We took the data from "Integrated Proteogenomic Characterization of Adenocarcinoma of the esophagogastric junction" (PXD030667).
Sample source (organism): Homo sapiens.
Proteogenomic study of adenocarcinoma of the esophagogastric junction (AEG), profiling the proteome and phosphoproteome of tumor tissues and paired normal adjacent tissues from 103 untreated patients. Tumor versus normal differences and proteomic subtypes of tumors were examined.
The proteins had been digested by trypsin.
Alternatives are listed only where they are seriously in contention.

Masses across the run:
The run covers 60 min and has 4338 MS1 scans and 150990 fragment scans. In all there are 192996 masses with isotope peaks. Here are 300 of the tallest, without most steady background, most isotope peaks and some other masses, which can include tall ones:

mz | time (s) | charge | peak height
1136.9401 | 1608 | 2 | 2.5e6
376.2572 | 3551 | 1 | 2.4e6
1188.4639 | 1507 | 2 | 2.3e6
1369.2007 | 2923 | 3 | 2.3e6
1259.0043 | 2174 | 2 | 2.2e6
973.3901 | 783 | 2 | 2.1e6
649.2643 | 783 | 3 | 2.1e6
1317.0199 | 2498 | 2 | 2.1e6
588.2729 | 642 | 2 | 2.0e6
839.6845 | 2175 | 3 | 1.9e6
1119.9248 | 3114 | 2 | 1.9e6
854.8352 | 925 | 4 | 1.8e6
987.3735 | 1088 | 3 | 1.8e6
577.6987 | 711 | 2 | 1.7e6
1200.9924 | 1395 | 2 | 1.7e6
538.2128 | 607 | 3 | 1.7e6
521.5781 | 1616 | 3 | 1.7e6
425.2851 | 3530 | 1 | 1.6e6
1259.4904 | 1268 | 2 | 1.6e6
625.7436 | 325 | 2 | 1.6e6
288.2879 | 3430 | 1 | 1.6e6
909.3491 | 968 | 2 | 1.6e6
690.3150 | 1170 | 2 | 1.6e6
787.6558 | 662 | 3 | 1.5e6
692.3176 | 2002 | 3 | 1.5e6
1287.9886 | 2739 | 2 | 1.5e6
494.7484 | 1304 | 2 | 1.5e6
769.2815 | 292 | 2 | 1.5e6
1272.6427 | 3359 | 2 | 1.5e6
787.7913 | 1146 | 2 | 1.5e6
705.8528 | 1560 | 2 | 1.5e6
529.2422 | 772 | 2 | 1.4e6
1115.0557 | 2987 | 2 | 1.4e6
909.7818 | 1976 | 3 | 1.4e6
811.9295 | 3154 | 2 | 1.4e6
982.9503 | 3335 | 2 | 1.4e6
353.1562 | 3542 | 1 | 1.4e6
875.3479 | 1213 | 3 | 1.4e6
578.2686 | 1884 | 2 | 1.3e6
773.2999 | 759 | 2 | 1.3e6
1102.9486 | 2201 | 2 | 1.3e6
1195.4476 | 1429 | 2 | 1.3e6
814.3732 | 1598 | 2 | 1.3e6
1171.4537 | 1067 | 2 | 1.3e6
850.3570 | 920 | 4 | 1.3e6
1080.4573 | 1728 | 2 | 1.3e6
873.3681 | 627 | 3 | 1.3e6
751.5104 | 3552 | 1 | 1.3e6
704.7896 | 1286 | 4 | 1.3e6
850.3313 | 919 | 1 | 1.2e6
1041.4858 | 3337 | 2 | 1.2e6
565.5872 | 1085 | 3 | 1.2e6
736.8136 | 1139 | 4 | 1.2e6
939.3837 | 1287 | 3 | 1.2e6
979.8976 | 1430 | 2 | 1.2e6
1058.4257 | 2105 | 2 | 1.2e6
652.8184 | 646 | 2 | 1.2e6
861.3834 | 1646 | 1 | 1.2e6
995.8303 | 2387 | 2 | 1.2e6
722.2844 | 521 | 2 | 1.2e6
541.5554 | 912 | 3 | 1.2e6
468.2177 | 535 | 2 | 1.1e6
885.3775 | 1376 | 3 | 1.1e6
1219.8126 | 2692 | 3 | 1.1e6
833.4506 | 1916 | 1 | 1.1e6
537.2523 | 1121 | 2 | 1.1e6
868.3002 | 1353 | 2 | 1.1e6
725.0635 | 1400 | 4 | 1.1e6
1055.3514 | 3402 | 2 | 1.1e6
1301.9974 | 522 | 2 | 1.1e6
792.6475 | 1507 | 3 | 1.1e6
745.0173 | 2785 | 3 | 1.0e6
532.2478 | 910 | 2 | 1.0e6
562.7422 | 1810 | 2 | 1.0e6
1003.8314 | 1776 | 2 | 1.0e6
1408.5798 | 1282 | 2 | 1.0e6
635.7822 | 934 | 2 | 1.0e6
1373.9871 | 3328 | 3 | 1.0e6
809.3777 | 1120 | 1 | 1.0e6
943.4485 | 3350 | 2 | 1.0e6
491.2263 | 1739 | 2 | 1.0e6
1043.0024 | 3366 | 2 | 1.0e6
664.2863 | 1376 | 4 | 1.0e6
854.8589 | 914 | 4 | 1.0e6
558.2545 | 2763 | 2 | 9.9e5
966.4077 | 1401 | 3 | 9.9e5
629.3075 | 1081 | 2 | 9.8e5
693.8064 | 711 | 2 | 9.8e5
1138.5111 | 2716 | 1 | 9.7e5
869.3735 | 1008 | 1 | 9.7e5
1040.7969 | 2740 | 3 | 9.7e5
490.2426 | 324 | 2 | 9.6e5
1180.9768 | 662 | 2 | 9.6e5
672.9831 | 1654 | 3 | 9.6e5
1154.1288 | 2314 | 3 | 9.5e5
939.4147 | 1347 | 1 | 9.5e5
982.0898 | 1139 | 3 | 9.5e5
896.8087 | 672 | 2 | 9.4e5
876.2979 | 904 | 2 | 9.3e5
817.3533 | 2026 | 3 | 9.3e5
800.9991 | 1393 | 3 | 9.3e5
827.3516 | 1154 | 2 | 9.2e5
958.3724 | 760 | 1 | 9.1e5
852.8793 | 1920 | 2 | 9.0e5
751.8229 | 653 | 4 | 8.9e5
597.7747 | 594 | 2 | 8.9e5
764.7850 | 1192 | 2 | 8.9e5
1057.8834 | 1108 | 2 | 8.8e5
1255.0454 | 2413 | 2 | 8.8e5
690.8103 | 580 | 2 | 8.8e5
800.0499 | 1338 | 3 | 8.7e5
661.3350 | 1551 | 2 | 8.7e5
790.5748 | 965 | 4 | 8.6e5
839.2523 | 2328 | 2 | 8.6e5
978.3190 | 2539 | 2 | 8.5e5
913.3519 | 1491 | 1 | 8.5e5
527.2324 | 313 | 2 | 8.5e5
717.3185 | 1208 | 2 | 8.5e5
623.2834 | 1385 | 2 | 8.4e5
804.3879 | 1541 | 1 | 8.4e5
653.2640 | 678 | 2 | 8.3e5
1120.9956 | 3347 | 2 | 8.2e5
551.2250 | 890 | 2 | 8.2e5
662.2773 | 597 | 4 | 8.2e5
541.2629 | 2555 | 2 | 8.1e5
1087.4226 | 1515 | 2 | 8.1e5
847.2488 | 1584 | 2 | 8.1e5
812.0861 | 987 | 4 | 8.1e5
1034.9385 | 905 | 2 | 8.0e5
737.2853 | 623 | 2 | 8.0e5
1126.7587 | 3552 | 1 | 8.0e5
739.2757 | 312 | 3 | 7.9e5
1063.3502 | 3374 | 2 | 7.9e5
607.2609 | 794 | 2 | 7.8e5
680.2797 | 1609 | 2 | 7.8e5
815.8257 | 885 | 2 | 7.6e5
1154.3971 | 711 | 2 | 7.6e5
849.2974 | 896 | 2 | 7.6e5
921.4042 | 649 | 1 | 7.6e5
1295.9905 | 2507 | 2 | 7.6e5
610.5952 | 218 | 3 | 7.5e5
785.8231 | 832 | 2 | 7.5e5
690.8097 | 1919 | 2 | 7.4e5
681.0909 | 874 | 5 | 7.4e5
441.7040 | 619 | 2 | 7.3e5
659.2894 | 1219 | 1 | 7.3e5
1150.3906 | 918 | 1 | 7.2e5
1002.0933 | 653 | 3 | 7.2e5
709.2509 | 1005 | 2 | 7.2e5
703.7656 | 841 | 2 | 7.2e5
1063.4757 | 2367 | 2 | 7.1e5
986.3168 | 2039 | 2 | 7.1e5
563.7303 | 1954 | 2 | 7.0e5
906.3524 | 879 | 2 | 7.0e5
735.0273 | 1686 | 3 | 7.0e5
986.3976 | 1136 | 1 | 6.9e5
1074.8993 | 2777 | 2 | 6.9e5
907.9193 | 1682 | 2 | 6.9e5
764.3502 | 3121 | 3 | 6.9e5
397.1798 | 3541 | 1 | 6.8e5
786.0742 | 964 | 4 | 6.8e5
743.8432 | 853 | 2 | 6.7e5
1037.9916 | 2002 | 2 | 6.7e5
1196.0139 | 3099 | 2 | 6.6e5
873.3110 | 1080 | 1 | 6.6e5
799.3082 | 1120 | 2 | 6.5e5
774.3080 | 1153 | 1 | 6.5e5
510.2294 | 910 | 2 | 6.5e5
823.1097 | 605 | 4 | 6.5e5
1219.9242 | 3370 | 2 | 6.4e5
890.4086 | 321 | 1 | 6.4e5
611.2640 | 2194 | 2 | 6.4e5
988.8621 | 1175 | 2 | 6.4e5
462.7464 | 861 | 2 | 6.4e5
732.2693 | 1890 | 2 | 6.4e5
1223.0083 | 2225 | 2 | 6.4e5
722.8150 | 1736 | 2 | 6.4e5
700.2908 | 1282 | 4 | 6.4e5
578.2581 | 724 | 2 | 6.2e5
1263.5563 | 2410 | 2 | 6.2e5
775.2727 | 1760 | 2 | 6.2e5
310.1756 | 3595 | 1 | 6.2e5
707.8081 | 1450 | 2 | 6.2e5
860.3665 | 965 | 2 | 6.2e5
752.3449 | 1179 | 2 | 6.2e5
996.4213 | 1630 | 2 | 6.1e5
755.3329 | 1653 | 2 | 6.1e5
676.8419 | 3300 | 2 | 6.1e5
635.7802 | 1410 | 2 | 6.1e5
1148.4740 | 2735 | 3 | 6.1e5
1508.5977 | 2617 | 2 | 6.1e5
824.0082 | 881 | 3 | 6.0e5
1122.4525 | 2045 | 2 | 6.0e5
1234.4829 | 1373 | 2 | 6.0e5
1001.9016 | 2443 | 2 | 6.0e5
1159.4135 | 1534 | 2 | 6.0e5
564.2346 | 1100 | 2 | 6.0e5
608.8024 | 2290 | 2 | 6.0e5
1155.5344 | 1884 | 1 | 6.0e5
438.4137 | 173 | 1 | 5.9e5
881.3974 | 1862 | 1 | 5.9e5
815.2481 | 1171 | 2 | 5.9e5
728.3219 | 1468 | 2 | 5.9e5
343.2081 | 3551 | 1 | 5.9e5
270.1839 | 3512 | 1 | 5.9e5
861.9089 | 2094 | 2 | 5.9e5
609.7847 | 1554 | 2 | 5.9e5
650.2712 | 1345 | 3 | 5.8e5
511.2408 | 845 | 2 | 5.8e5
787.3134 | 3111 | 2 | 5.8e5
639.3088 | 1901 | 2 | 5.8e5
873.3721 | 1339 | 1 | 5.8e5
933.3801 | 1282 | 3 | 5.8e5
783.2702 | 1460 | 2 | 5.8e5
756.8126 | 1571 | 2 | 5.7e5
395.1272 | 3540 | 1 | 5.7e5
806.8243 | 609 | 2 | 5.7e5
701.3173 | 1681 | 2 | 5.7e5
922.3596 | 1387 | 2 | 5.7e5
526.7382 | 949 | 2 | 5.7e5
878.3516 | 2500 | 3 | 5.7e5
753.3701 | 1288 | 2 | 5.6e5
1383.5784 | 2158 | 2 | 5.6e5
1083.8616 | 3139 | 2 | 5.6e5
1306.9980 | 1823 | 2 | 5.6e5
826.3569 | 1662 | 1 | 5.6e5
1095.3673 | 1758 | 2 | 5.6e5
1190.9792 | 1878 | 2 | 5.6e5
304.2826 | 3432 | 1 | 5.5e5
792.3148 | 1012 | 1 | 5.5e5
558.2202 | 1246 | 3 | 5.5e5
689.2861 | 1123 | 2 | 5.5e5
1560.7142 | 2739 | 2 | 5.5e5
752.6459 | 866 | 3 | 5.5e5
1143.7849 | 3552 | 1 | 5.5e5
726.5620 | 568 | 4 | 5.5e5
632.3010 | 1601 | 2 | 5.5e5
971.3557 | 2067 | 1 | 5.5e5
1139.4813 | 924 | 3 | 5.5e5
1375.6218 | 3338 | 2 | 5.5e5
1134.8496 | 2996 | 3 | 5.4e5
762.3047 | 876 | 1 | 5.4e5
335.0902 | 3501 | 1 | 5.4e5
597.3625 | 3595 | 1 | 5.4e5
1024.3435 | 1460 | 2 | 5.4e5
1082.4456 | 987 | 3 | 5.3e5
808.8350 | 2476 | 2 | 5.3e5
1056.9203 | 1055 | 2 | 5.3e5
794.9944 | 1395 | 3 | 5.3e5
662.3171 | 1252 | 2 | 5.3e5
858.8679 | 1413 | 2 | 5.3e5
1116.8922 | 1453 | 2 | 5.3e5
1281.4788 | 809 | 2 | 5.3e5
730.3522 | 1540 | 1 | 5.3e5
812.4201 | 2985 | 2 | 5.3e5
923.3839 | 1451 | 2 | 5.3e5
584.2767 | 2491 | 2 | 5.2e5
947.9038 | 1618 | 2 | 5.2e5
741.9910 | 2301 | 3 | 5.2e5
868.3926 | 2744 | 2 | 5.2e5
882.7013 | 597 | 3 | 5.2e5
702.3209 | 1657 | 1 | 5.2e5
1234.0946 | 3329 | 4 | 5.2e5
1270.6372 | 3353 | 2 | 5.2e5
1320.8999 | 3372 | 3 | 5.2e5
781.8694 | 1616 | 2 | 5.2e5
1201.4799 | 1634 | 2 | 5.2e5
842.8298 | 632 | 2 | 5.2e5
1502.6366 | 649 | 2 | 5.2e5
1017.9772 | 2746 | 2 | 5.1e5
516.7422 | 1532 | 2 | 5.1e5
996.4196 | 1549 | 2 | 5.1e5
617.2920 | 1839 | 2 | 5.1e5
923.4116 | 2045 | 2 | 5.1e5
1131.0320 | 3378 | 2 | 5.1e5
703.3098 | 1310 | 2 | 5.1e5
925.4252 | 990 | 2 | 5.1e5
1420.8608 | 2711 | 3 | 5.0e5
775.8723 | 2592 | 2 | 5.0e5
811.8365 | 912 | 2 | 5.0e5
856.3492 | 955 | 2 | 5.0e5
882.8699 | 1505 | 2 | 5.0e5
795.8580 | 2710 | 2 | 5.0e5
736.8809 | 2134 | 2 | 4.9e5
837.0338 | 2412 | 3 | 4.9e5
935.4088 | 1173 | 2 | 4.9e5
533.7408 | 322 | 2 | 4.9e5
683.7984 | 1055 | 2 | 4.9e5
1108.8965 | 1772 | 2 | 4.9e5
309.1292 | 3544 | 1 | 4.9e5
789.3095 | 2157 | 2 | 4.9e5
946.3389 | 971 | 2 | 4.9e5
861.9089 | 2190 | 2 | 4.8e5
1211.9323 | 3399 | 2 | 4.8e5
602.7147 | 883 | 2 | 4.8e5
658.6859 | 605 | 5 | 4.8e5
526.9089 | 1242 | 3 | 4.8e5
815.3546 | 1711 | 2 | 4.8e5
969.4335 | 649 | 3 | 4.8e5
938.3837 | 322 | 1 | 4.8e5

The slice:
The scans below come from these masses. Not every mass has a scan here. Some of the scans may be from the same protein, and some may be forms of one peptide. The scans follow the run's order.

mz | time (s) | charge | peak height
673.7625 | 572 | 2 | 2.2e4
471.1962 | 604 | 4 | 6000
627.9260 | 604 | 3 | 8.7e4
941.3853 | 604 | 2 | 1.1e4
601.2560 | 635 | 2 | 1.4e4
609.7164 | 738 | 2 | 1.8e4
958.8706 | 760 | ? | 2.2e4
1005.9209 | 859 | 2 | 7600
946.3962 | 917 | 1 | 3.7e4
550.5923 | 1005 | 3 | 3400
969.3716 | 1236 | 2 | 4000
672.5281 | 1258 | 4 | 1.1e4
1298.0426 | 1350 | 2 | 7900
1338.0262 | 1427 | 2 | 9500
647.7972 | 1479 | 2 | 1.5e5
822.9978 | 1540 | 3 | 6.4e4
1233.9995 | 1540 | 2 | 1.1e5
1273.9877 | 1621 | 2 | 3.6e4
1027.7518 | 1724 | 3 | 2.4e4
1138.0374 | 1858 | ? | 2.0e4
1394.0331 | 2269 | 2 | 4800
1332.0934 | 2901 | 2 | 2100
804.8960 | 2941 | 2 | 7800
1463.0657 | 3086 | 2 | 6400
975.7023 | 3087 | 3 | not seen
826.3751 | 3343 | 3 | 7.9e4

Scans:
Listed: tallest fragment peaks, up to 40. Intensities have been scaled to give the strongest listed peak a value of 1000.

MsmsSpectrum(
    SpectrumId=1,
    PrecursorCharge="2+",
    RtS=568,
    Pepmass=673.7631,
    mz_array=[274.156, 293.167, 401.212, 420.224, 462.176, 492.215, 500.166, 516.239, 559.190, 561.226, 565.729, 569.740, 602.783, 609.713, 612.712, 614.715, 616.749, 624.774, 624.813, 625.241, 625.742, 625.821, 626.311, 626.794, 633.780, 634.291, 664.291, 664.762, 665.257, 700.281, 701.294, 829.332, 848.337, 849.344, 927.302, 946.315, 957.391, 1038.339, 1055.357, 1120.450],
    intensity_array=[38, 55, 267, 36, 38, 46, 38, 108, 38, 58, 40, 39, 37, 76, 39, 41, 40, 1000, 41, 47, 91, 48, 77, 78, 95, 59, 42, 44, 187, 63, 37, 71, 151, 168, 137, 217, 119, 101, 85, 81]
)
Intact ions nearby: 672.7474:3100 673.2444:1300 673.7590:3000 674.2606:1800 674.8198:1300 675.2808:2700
Putative IDs:
1. KYQEDS[Phospho]DPER [99%]
Source protein: RNA demethylase ALKBH5 (ALKBH5, Q6P6C2)
Assigned peaks: b2-H2O at 274.156, y3 at 401.212, b3 at 420.224, y4 at 516.239, y9++ at 609.713, precursor-H3PO4++ at 624.774, b5 at 664.291, precursor-H2O++ at 664.762, precursor-NH3++ at 665.257, y6-H3PO4 at 700.281, y7-H3PO4 at 829.332, b7-H3PO4 at 848.337, y7 at 927.302, b7 at 946.315, y8-H3PO4 at 957.391, y8-NH3 at 1038.339, y8 at 1055.357, y9-H3PO4 at 1120.450

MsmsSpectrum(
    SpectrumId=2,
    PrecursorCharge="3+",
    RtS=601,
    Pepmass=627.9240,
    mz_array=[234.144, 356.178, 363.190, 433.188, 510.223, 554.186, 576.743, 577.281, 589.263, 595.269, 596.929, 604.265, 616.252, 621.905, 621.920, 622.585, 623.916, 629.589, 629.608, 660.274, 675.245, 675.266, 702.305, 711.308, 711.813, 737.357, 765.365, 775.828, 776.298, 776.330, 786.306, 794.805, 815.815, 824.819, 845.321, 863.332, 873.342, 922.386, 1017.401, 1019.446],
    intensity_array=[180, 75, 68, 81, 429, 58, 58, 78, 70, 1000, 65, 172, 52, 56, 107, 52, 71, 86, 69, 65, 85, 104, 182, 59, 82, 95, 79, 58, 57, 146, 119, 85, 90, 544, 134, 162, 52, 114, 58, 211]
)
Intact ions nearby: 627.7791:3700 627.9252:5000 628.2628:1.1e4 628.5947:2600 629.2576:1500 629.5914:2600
Putative IDs:
1. RHS[Phospho]VDTSPGYHESDSK [99%]
Source protein: TIR domain-containing adapter molecule 2 (TICAM2, Q86XR7)
Assigned peaks: y2 at 234.144, b3-H3PO4 at 363.190, y7++ at 433.188, y9++ at 510.223, b5-H3PO4 at 577.281, precursor-H3PO4+++ at 595.269, y11++ at 604.265, precursor-H2O+++ at 621.920, b5 at 675.266, y6 at 702.305, y13++ at 711.308, y13++ iso1 at 711.813, b7-H3PO4 at 765.365, b14-H3PO4++ at 775.828, b6 at 776.298, y14-NH3++ at 786.306, y14++ at 794.805, b14-H2O++ at 815.815, b14++ at 824.819, b7-H2O at 845.321, b7 at 863.332, y8 at 922.386, b9 at 1017.401, y9 at 1019.446

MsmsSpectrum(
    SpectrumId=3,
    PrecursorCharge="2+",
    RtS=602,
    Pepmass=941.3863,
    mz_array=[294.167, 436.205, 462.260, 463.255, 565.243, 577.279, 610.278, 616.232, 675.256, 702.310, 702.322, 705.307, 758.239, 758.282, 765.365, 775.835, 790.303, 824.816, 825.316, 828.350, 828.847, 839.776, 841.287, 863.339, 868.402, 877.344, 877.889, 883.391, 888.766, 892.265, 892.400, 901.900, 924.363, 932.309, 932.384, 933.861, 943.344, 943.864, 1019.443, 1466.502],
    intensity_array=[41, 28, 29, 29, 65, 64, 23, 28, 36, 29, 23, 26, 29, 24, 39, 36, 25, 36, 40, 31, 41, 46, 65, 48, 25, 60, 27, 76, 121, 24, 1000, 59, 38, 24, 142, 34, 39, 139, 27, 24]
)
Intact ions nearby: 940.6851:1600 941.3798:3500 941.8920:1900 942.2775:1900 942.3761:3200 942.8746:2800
The same neutral mass as scan 2, in a different charge state and at about the same time. Shared peaks include scan 2's b5, b7, b14++, y6 and y9.
Putative IDs:
1. RHS[Phospho]VDTSPGYHESDSK [98%]
Source protein: TIR domain-containing adapter molecule 2 (TICAM2, Q86XR7)
Assigned peaks: b2 at 294.167, y4 at 436.205, b4-H3PO4 at 462.260, y5 at 565.243, b5-H3PO4 at 577.279, b11-H3PO4++ at 610.278, b5 at 675.256, y6 at 702.310, b7-H3PO4 at 765.365, b14-H3PO4++ at 775.835, b14++ at 824.816, b14++ iso1 at 825.316, b7 at 863.339, precursor-H3PO4++ at 892.400, precursor-H2O++ at 932.384, y9 at 1019.443

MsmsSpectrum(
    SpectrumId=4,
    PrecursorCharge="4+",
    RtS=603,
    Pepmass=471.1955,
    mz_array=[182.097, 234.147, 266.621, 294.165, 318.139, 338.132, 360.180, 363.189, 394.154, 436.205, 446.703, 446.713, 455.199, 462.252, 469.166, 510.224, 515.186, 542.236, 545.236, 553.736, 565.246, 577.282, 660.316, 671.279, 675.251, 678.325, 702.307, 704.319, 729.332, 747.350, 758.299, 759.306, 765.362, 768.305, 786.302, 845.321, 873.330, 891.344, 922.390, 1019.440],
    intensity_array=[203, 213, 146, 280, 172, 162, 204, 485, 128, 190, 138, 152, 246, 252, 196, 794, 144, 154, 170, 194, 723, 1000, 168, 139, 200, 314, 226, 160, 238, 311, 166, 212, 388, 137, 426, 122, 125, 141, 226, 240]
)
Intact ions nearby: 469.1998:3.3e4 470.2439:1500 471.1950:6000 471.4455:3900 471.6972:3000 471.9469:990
The same neutral mass as scan 2, in a different charge state and at about the same time. The peaks in common include scan 2's b5, y2, y6, y8, y9 and y9++.
Putative IDs:
1. RHS[Phospho]VDTSPGYHESDSK [99%]
Source protein: TIR domain-containing adapter molecule 2 (TICAM2, Q86XR7)
Assigned peaks: b3-H3PO4++ at 182.097, y2 at 234.147, b2 at 294.165, b5++ at 338.132, b3-H3PO4 at 363.189, y4 at 436.205, precursor-H3PO4++++ at 446.703, b4-H3PO4 at 462.252, internal HESD at 469.166, y9++ at 510.224, y10-NH3++ at 545.236, y10++ at 553.736, y5 at 565.246, b5-H3PO4 at 577.282, internal PGYHES at 671.279, b5 at 675.251, b6-H3PO4 at 678.325, y6 at 702.307, b6-H2O at 758.299, b7-H3PO4 at 765.362, y14-NH3++ at 786.302, b7-H2O at 845.321, y8 at 922.390, y9 at 1019.440

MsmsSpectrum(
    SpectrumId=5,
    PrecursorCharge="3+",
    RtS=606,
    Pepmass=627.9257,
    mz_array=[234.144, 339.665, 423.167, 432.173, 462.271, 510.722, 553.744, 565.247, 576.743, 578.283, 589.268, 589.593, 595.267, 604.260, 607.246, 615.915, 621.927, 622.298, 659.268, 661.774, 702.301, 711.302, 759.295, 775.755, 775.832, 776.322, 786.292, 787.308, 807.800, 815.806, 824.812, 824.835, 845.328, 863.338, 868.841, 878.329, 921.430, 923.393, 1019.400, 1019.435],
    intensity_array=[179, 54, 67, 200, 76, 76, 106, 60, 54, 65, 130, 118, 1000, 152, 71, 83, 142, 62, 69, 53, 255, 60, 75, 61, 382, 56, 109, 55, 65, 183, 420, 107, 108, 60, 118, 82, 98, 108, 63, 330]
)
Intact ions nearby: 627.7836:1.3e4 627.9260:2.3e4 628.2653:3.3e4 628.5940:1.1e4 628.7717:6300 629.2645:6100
The same neutral mass as scan 4, at another charge and at about the same time. The peaks in common include that scan's y2, y5, y6, y9 and y10++.
Putative IDs:
1. RHS[Phospho]VDTSPGYHESDSK [99%]
Source protein: TIR domain-containing adapter molecule 2 (TICAM2, Q86XR7)
Assigned peaks: y2 at 234.144, b6-H3PO4++ at 339.665, b7-H2O++ at 423.167, b7++ at 432.173, y10++ at 553.744, y5 at 565.247, precursor-H3PO4+++ at 595.267, y11++ at 604.260, precursor-H2O+++ at 621.927, b11++ at 659.268, y12++ at 661.774, y6 at 702.301, y13++ at 711.302, b14-H3PO4++ at 775.832, y14-NH3++ at 786.292, b14-H2O++ at 815.806, b14++ at 824.812, b7-H2O at 845.328, b7 at 863.338, y9 at 1019.435

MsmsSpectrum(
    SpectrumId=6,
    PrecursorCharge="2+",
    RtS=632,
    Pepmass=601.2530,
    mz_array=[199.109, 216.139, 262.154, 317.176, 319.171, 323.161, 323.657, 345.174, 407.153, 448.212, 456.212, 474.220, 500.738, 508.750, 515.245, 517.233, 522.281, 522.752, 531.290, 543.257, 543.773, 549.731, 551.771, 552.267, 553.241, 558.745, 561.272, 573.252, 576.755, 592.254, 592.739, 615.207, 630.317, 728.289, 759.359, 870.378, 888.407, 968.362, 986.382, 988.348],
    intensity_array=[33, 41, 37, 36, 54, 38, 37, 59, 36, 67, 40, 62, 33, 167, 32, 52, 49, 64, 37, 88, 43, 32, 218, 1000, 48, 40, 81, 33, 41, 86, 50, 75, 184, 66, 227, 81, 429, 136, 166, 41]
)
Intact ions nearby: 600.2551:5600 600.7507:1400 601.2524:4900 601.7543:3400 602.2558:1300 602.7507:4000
Putative IDs:
1. SKEELS[Phospho]EGSR [99%]
Source protein: Trimeric intracellular cation channel type A (TMEM38A, Q9H6F2)
Assigned peaks: b2-NH3 at 199.109, b2 at 216.139, y2 at 262.154, a3 at 317.176, y3 at 319.171, b3 at 345.174, y4 at 448.212, b4-H2O at 456.212, b4 at 474.220, y9-H3PO4++ at 508.750, y5-H3PO4 at 517.233, precursor-H3PO4++ at 552.267, precursor-H2O++ at 592.254, precursor-NH3++ at 592.739, y5 at 615.207, y6-H3PO4 at 630.317, y6 at 728.289, y7-H3PO4 at 759.359, y8-H3PO4 at 888.407, y8-H2O at 968.362, y8 at 986.382

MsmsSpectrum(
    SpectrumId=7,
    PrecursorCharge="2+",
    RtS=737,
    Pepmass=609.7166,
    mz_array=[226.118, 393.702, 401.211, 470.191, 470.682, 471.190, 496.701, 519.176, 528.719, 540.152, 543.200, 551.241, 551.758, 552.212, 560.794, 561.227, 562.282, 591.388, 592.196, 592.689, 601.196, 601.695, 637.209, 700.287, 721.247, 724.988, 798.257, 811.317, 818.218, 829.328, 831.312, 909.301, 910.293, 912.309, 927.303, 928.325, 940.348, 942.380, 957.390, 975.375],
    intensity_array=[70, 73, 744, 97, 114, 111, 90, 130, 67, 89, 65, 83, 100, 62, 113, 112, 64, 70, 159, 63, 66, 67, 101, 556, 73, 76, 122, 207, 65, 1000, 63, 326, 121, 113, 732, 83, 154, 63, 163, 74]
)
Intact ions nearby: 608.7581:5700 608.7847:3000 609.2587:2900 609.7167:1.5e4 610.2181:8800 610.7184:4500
Compared with scan 1, the neutral mass is about 128.09 Da lighter. Shared peaks include scan 1's y3 and y7. Shifted by that mass: that scan's b7 to 818.218 (b6 here).
Putative IDs:
1. YQEDS[Phospho]DPER [99%]
Source protein: RNA demethylase ALKBH5 (ALKBH5, Q6P6C2)
Assigned peaks: y3 at 401.211, b4-NH3 at 519.176, precursor-NH3++ at 601.196, precursor-NH3++ iso1 at 601.695, y6-H3PO4 at 700.287, y6 at 798.257, b6 at 818.218, y7-H3PO4 at 829.328, y7-H2O at 909.301, y7-NH3 at 910.293, y7 at 927.303, y8-H3PO4 at 957.390

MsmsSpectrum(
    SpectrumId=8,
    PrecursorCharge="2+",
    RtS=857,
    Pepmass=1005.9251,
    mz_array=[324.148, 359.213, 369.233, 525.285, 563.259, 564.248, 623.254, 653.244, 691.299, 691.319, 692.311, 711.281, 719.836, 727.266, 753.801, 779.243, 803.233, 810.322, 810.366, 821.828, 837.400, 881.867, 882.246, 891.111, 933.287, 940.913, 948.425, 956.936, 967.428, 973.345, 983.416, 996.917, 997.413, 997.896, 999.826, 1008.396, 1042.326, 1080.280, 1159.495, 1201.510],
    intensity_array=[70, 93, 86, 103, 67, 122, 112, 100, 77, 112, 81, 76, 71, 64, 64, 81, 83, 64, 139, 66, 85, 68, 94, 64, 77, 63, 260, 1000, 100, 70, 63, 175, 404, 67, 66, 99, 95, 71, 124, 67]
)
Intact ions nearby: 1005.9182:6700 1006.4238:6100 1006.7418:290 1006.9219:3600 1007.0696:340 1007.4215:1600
Putative IDs:
1. [Gln->pyro-Glu]-QSLGHGQHGSGSGQSPS[Phospho]PSR [35%]
2. [Gln->pyro-Glu]-QSLGHGQHGSGSGQSPSPS[Phospho]R [20%]
3. something unlisted [45%]
Source protein: Hornerin (HRNR, Q86YZ3), a common contaminant, if the peptide is right
Assigned peaks for the first candidate: y5-H3PO4 at 525.285, b6 at 563.259, y5 at 623.254, b7 at 691.319, b8-H2O at 810.366, y16++ at 821.828, precursor-H3PO4++ at 956.936, precursor-H2O++ at 996.917, precursor-NH3++ at 997.413

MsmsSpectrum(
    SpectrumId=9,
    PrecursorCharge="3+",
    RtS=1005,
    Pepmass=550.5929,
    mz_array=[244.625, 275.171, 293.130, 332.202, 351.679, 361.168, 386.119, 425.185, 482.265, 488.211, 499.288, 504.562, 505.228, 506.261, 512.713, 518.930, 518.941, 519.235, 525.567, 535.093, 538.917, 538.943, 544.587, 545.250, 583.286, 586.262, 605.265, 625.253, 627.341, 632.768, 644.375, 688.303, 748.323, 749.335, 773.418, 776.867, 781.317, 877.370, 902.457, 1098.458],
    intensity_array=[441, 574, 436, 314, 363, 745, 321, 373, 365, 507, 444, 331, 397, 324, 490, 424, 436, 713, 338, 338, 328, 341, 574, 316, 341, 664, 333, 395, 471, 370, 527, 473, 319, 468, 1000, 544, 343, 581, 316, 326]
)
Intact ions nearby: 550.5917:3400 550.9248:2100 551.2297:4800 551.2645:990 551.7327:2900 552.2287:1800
Putative IDs:
1. PERSDYEEQQLQK [99%]
Source protein: RNA demethylase ALKBH5 (ALKBH5, Q6P6C2)
Assigned peaks: y2 at 275.171, b5++ at 293.130, internal ERSD at 488.211, y4-NH3 at 499.288, precursor-H2O+++ at 544.587, y5-NH3 at 627.341, y5 at 644.375, b11++ at 688.303, b6 at 748.323, y6 at 773.418, y12++ at 776.867, b7 at 877.370, y7 at 902.457

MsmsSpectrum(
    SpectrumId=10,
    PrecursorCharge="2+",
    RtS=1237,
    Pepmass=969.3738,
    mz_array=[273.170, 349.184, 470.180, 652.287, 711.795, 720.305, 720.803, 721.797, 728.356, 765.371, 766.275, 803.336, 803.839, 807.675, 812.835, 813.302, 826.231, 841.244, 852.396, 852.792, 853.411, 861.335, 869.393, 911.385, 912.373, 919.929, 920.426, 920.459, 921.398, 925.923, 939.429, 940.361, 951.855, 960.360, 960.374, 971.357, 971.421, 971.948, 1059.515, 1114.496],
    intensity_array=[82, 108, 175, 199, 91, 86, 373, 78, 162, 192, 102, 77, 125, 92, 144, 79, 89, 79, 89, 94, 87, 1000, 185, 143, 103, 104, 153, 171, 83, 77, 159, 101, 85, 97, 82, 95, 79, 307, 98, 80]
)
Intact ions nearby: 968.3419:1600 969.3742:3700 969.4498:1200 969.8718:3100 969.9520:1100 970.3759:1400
Putative IDs:
1. SEPSS[Phospho]PC[Carbamidomethyl]SSSSLSSESSR [50%]
2. SEPSSPC[Carbamidomethyl]SS[Phospho]SSLSSESSR [25%]
3. SEPSSPC[Carbamidomethyl]S[Phospho]SSSLSSESSR [10%]
4. something unlisted [15%]
Source protein: Cyclic AMP-dependent transcription factor ATF-6 beta (ATF6B, Q99941)
Assigned peaks for the first candidate: y3 at 349.184, b5-H3PO4 at 470.180, y6 at 652.287, y14-H3PO4++ at 720.305, y7 at 765.371, y8 at 852.396, y16++ at 861.335, y9 at 939.429, precursor-H2O++ at 960.374

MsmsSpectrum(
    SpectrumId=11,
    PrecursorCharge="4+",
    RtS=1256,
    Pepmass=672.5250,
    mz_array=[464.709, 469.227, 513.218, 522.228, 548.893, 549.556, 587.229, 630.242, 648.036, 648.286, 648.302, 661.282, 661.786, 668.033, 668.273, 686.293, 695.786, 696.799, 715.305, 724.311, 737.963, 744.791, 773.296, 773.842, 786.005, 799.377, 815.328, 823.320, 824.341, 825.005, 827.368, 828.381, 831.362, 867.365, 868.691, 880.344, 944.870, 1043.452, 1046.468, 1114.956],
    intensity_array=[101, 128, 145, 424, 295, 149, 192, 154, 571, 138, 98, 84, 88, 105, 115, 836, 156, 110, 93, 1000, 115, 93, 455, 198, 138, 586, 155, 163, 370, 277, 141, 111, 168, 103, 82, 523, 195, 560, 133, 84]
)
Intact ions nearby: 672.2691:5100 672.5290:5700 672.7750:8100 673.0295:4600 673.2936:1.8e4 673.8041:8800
Putative IDs: no peptide assigned

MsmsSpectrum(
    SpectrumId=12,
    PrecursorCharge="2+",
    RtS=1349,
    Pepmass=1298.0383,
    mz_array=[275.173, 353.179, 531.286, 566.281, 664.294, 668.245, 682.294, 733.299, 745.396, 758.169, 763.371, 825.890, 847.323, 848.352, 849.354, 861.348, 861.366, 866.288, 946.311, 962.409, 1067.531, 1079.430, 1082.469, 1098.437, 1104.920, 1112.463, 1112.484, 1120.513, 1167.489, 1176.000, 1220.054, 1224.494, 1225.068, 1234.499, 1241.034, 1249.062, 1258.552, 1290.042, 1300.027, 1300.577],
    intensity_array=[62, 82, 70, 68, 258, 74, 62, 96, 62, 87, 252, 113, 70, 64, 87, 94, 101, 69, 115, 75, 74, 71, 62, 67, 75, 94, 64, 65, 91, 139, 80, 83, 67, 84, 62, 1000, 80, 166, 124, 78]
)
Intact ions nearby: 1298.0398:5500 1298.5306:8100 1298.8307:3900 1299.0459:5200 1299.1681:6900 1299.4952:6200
Putative IDs:
1. KYQEDS[Phospho]DPERSDYEEQQLQK [80%]
2. KYQEDSDPERS[Phospho]DYEEQQLQK [5%]
Source protein: RNA demethylase ALKBH5 (ALKBH5, Q6P6C2)
Assigned peaks for the first candidate: y2 at 275.173, b5 at 664.294, b13++ at 847.323, b7-H3PO4 at 848.352, b7 at 946.311, y17-H2O++ at 1079.430, b19-H3PO4++ at 1176.000, precursor-H3PO4++ at 1249.062

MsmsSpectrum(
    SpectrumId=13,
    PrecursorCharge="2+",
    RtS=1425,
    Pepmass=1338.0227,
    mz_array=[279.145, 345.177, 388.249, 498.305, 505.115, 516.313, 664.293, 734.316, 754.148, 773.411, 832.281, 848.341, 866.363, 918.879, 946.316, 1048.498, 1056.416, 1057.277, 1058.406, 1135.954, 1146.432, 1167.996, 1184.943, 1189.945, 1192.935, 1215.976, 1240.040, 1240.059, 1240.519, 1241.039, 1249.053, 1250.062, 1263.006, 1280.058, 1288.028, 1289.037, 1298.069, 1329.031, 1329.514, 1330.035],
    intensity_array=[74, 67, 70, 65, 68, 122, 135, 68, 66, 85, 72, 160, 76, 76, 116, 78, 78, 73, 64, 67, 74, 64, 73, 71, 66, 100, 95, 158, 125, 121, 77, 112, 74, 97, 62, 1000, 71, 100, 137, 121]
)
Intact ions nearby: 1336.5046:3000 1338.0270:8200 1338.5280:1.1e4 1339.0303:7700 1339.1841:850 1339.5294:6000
Putative IDs:
1. KYQEDS[Phospho]DPERS[Phospho]DYEEQQLQK [65%]
2. KYQEDS[Phospho]DPERSDY[Phospho]EEQQLQK [20%]
3. something unlisted [15%]
Source protein: RNA demethylase ALKBH5 (ALKBH5, Q6P6C2)
Assigned peaks for the first candidate: y3 at 388.249, y4-H2O at 498.305, y4 at 516.313, b5 at 664.293, y6 at 773.411, b7-H3PO4 at 848.341, b7 at 946.316, y8-NH3 at 1048.498, b19-H3PO4++ at 1215.976, precursor-H3PO4++ at 1289.037, precursor-H2O++ at 1329.031, precursor-NH3++ at 1329.514

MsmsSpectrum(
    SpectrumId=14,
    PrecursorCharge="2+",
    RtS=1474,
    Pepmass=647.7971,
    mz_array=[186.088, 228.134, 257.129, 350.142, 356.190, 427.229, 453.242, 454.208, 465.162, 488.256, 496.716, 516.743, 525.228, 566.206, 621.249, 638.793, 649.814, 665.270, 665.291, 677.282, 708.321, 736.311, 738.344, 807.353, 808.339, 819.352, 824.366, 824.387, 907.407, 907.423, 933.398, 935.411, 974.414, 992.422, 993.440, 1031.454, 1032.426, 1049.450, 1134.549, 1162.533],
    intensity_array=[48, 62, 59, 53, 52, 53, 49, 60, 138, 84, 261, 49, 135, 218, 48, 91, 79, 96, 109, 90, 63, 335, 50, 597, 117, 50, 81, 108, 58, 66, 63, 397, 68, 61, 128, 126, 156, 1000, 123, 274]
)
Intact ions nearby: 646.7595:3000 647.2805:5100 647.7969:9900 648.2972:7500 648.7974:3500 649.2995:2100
Putative IDs: no confident match

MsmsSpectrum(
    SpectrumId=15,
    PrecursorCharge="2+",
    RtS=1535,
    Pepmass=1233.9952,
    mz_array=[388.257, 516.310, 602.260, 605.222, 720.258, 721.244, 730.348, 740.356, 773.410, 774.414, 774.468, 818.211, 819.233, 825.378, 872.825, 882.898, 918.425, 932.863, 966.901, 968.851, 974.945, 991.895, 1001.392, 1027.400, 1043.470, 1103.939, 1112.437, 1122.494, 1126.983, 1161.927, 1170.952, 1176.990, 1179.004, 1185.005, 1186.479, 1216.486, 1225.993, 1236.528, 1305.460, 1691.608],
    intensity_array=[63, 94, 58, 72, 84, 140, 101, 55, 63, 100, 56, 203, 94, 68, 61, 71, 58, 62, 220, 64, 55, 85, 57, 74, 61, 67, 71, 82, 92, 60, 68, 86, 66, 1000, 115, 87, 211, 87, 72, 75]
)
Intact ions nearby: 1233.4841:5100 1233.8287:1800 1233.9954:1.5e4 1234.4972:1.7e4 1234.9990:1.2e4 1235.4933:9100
Putative IDs:
1. YQEDS[Phospho]DPERSDYEEQQLQK [90%]
Source protein: RNA demethylase ALKBH5 (ALKBH5, Q6P6C2)
Assigned peaks: y3 at 388.257, y4 at 516.310, b5-H3PO4 at 605.222, b6-H3PO4 at 720.258, y6 at 773.410, b6 at 818.211, y13++ at 825.378, y14++ at 882.898, y16-H3PO4++ at 974.945, precursor-H3PO4++ at 1185.005

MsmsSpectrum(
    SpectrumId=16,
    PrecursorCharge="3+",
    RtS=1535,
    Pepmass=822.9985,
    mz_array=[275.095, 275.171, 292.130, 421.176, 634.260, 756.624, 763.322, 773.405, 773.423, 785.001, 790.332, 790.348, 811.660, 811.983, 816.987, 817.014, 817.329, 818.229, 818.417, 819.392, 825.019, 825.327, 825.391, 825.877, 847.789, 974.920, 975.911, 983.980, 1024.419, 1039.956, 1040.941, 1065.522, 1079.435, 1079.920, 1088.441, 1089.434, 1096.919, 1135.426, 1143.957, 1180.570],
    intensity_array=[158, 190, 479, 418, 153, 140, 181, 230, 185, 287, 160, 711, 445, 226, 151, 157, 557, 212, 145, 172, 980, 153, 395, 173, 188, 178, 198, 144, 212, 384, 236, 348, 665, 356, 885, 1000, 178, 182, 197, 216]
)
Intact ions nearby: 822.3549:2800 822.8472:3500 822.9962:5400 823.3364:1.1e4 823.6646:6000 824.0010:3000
The same neutral mass as scan 15, at another charge and at about the same time. The peaks in common include that scan's b6, y6 and y13++.
Putative IDs:
1. YQEDS[Phospho]DPERSDYEEQQLQK [90%]
Source protein: RNA demethylase ALKBH5 (ALKBH5, Q6P6C2)
Assigned peaks: y2 at 275.171, b2 at 292.130, b3 at 421.176, y6 at 773.423, precursor-H3PO4+++ at 790.348, precursor-H2O+++ at 816.987, precursor-NH3+++ at 817.329, b6 at 818.229, y13++ at 825.391, b13++ at 847.789, y16-H3PO4++ at 974.920, y8 at 1065.522, y17-H2O++ at 1079.435, y17-NH3++ at 1079.920, y17++ at 1088.441, b17++ at 1096.919, y18-NH3++ at 1143.957, y9 at 1180.570

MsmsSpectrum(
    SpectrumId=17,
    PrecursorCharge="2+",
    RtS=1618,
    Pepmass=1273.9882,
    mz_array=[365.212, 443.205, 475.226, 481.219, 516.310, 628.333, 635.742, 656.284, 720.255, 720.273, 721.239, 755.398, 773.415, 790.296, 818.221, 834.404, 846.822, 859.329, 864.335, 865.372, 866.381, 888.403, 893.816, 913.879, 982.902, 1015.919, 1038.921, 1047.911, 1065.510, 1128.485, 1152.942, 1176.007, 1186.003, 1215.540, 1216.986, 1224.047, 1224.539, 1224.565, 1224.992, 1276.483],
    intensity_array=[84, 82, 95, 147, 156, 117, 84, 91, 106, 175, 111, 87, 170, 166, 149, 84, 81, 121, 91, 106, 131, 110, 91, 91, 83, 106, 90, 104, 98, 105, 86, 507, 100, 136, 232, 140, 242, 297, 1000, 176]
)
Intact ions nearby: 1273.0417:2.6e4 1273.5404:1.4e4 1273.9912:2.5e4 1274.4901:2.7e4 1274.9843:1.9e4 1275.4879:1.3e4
Against scan 15, this peptide measures about 79.99 Da heavier. The peaks in common include scan 15's b6, y4 and y6. Moved by the same mass, divided by the ion's charge: that scan's y13++ to 865.372.
Putative IDs:
1. YQEDS[Phospho]DPERS[Phospho]DYEEQQLQK [55%]
2. something unlisted [45%]
Source protein: RNA demethylase ALKBH5 (ALKBH5, Q6P6C2), if the peptide is right
Assigned peaks: y4 at 516.310, b6-H3PO4 at 720.255, y6-H2O at 755.398, y6 at 773.415, b6 at 818.221, y13++ at 865.372, y14-H2O++ at 913.879, y8 at 1065.510, precursor-H3PO4++ at 1224.992

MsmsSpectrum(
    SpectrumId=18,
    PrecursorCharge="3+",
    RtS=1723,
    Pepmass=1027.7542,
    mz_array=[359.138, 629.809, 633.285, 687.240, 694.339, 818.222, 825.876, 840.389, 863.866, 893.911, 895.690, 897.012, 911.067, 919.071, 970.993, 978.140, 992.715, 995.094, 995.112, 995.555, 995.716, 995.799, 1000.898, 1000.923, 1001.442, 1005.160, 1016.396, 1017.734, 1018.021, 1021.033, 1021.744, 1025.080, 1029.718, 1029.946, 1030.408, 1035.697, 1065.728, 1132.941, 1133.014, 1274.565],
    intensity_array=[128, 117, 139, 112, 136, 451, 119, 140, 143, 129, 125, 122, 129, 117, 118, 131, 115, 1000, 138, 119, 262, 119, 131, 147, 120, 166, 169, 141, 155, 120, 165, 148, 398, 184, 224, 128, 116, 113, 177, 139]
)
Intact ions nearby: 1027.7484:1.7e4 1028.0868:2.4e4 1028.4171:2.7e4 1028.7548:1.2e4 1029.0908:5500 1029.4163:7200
Putative IDs:
1. YQEDS[Phospho]DPERSDYEEQQLQKEEEAR [30%]
2. Y[Phospho]QEDSDPERSDYEEQQLQKEEEAR [20%]
3. YQEDSDPERS[Phospho]DYEEQQLQKEEEAR [10%]
4. something unlisted [40%]
Source protein: RNA demethylase ALKBH5 (ALKBH5, Q6P6C2), if the peptide is right
Assigned peaks for the first candidate: y5 at 633.285, y11++ at 694.339, b6 at 818.222, y13++ at 840.389, precursor-H3PO4+++ at 995.094, precursor-H2O+++ at 1021.744

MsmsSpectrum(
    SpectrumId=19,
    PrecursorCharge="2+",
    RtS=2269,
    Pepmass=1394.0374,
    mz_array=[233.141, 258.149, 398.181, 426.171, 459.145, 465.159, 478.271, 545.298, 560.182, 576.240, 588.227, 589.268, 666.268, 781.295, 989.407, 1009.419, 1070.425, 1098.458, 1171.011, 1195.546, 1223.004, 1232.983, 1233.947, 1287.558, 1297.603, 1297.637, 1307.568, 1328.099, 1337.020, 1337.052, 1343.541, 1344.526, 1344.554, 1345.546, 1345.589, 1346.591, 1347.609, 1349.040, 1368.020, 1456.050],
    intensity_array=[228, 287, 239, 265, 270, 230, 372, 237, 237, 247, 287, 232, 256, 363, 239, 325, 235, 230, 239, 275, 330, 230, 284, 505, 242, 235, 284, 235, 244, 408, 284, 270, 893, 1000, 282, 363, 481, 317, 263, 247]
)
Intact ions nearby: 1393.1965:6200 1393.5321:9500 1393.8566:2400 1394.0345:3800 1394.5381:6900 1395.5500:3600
Putative IDs: no confident match

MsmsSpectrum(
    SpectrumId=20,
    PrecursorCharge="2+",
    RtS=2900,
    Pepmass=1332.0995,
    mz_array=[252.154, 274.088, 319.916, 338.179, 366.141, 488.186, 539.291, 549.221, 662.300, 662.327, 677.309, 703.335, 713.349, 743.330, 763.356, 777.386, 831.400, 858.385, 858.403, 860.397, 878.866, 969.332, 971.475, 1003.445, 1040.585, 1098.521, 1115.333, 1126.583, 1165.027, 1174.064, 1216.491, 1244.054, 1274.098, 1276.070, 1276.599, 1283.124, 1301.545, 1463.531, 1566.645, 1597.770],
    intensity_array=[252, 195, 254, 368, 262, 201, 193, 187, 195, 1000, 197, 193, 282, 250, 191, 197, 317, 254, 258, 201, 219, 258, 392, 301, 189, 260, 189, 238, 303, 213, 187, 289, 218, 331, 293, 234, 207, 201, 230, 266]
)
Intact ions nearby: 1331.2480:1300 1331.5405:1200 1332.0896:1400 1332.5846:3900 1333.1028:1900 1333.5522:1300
Putative IDs:
1. LSHIDEYISS[Phospho]SPTYQTVPDFQR [15%]
2. LSHIDEYISSS[Phospho]PTYQTVPDFQR [10%]
3. LSHIDEYIS[Phospho]SSPTYQTVPDFQR [10%]
4. LSHIDEYISSSPTY[Phospho]QTVPDFQR [5%]
5. something unlisted [60%]
Source protein: AMP deaminase 1 (AMPD1, P23109), if the peptide is right
Assigned peaks for the first candidate: b3 at 338.179, y5 at 662.327, b7 at 858.403, b8 at 971.475, precursor-H3PO4++ at 1283.124

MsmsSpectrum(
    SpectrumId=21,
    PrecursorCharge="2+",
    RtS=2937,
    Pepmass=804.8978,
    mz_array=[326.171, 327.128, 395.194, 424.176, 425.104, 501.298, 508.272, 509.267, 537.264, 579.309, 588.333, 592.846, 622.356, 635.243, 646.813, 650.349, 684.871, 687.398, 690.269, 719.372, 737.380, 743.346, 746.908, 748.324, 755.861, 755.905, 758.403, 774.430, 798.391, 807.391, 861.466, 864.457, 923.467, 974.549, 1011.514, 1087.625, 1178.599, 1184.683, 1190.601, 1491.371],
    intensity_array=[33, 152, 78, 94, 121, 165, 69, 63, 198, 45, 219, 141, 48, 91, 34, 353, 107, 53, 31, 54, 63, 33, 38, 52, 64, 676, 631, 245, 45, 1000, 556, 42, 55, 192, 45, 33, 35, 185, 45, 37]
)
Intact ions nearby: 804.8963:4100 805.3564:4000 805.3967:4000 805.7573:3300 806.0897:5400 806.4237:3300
Putative IDs:
1. AAS[Phospho]DPLLSSVSPAVSK [99%]
Source protein: Transcription factor E3 (TFE3, P19532)
Assigned peaks: internal DPL at 326.171, b4-H3PO4 at 327.128, b5-H3PO4 at 424.176, b4 at 425.104, y5 at 501.298, b6-H3PO4 at 537.264, y6 at 588.333, y12++ at 592.846, b6 at 635.243, y13++ at 650.349, y14-H3PO4++ at 684.871, y7 at 687.398, b8-H3PO4 at 737.380, b7 at 748.324, precursor-H3PO4++ at 755.905, y8 at 774.430, y9 at 861.466, b10-H3PO4 at 923.467, y10 at 974.549, y11 at 1087.625, b13-H3PO4 at 1178.599, y12 at 1184.683

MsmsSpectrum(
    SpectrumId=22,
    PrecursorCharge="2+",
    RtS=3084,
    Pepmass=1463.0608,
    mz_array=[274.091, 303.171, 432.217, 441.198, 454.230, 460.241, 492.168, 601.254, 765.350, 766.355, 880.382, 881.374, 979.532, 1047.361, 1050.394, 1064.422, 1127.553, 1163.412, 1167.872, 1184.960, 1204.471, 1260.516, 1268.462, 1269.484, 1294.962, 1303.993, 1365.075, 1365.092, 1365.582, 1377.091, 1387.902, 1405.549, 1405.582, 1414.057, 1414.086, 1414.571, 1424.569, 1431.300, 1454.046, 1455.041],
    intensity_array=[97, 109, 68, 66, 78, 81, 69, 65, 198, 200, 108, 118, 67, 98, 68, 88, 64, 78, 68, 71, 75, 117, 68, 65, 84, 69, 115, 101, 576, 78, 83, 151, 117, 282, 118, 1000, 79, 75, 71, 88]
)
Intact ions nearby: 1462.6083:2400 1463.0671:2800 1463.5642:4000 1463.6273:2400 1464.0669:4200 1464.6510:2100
Putative IDs:
1. LPEPLSWRS[Phospho]DEEDEDS[Phospho]DFGEEQR [80%]
2. LPEPLS[Phospho]WRSDEEDEDS[Phospho]DFGEEQR [5%]
Source protein: Glycerol-3-phosphate acyltransferase 1, mitochondrial (GPAM, Q9HCL2)
Assigned peaks for the first candidate: y3 at 432.217, y5-NH3 at 601.254, y6 at 765.350, y7 at 880.382, b8 at 979.532, y8 at 1047.361, y9-H3PO4 at 1064.422, precursor-H2O++ at 1454.046

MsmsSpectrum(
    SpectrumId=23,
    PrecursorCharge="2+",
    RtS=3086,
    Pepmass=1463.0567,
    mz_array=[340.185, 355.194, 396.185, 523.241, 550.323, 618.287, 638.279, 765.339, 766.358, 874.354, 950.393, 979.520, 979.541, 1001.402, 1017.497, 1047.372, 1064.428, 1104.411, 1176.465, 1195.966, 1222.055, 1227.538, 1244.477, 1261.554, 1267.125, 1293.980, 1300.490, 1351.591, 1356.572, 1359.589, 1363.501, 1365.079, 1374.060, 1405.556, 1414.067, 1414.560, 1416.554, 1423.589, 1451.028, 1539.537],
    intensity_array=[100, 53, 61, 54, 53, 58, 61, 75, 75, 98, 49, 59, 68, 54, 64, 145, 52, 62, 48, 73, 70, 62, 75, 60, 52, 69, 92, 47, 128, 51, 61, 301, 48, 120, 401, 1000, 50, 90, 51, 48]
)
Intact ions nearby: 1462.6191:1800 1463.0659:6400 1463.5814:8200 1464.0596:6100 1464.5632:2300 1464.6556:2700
Putative IDs:
1. LPEPLSWRS[Phospho]DEEDEDS[Phospho]DFGEEQR [60%]
2. LPEPLS[Phospho]WRSDEEDEDS[Phospho]DFGEEQR [30%]
Source protein: Glycerol-3-phosphate acyltransferase 1, mitochondrial (GPAM, Q9HCL2)
Assigned peaks for the first candidate: b3 at 340.185, b5 at 550.323, y5 at 618.287, y6 at 765.339, b8 at 979.541, y8 at 1047.372, y9-H3PO4 at 1064.428, y19-H3PO4++ at 1195.966, y20-H3PO4++ at 1244.477, b10 at 1261.554, precursor-H3PO4++ at 1414.067, precursor-H3PO4++ iso1 at 1414.560

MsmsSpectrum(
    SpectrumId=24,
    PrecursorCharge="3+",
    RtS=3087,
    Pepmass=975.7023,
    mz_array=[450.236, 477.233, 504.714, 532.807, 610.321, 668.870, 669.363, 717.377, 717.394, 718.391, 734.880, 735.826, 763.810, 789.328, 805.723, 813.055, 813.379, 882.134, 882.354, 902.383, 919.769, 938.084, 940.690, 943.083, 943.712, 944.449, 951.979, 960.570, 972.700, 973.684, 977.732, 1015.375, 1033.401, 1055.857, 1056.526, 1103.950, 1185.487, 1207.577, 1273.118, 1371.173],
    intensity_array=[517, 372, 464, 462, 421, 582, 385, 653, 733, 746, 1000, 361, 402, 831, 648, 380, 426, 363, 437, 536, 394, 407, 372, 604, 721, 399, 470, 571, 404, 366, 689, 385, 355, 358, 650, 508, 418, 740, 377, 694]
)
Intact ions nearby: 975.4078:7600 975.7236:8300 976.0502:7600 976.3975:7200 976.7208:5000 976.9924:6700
Putative IDs:
1. LPEPLSWRS[Phospho]DEEDEDS[Phospho]DFGEEQR [25%]
2. LPEPLS[Phospho]WRSDEEDEDS[Phospho]DFGEEQR [25%]
3. LPEPLS[Phospho]WRS[Phospho]DEEDEDSDFGEEQR [10%]
4. something unlisted [40%]
Source protein: Glycerol-3-phosphate acyltransferase 1, mitochondrial (GPAM, Q9HCL2), if the peptide is right
Assigned peaks for the first candidate: b14++ at 882.354

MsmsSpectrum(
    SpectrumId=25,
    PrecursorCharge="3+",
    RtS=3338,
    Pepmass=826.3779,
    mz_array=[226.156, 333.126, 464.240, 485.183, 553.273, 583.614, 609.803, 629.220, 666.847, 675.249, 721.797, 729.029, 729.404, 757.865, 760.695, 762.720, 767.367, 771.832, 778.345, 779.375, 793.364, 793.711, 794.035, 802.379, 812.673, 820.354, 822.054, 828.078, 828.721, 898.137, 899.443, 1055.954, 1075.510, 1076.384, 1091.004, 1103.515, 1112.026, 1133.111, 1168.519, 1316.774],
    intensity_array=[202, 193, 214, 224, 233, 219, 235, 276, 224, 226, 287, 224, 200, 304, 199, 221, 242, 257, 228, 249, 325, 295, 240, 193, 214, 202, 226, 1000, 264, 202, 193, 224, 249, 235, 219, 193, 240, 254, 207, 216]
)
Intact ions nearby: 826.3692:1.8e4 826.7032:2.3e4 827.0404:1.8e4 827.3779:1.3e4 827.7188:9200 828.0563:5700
Putative IDs: unknown

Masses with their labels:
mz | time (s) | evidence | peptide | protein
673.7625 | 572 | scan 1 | KYQEDS[Phospho]DPER | ALKBH5
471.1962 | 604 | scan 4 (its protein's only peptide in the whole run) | RHS[Phospho]VDTSPGYHESDSK | TICAM2 (rests on one peptide)
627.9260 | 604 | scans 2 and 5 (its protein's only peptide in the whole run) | RHS[Phospho]VDTSPGYHESDSK | TICAM2 (rests on one peptide)
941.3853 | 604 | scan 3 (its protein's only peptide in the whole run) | RHS[Phospho]VDTSPGYHESDSK | TICAM2 (rests on one peptide)
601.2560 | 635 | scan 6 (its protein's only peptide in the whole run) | SKEELS[Phospho]EGSR | TMEM38A (rests on one peptide)
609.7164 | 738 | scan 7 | YQEDS[Phospho]DPER | ALKBH5
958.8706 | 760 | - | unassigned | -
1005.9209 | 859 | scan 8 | [Gln->pyro-Glu]-QSLGHGQHGSGSGQSPS[Phospho]PSR (only a guess) | HRNR, a contaminant, if the peptide is right
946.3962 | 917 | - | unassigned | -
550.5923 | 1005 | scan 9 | PERSDYEEQQLQK | ALKBH5
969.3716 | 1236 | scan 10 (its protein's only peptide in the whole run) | SEPSS[Phospho]PC[Carbamidomethyl]SSSSLSSESSR (site uncertain) | ATF6B (rests on one peptide)
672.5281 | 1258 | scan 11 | unassigned | -
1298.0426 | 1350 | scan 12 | KYQEDS[Phospho]DPERSDYEEQQLQK (site uncertain) | ALKBH5
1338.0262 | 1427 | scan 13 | KYQEDS[Phospho]DPERS[Phospho]DYEEQQLQK (site uncertain) | ALKBH5
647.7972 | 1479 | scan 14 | unassigned | -
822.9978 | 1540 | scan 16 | YQEDS[Phospho]DPERSDYEEQQLQK | ALKBH5
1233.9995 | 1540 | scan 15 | YQEDS[Phospho]DPERSDYEEQQLQK | ALKBH5
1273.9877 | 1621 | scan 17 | YQEDS[Phospho]DPERS[Phospho]DYEEQQLQK (uncertain) | ALKBH5, if the peptide is right
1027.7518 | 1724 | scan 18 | YQEDS[Phospho]DPERSDYEEQQLQKEEEAR (only a guess) | ALKBH5, if the peptide is right
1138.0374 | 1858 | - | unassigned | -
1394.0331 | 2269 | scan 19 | unassigned | -
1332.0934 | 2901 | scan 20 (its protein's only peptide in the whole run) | LSHIDEYISS[Phospho]SPTYQTVPDFQR (only a guess) | AMPD1, if the peptide is right (rests on one peptide)
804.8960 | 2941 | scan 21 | AAS[Phospho]DPLLSSVSPAVSK | TFE3
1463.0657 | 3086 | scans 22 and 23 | LPEPLSWRS[Phospho]DEEDEDS[Phospho]DFGEEQR (site uncertain) | GPAM
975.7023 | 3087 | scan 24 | LPEPLSWRS[Phospho]DEEDEDS[Phospho]DFGEEQR (only a guess) | GPAM, if the peptide is right
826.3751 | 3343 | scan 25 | unassigned | -

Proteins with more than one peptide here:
- Scans 1, 7, 9, 12, 13, 15 and 16: 5 peptides of RNA demethylase ALKBH5 (ALKBH5, Q6P6C2). These scans cover residues 59-78 of its 394 residues. Scans 17 and 18 may belong here too.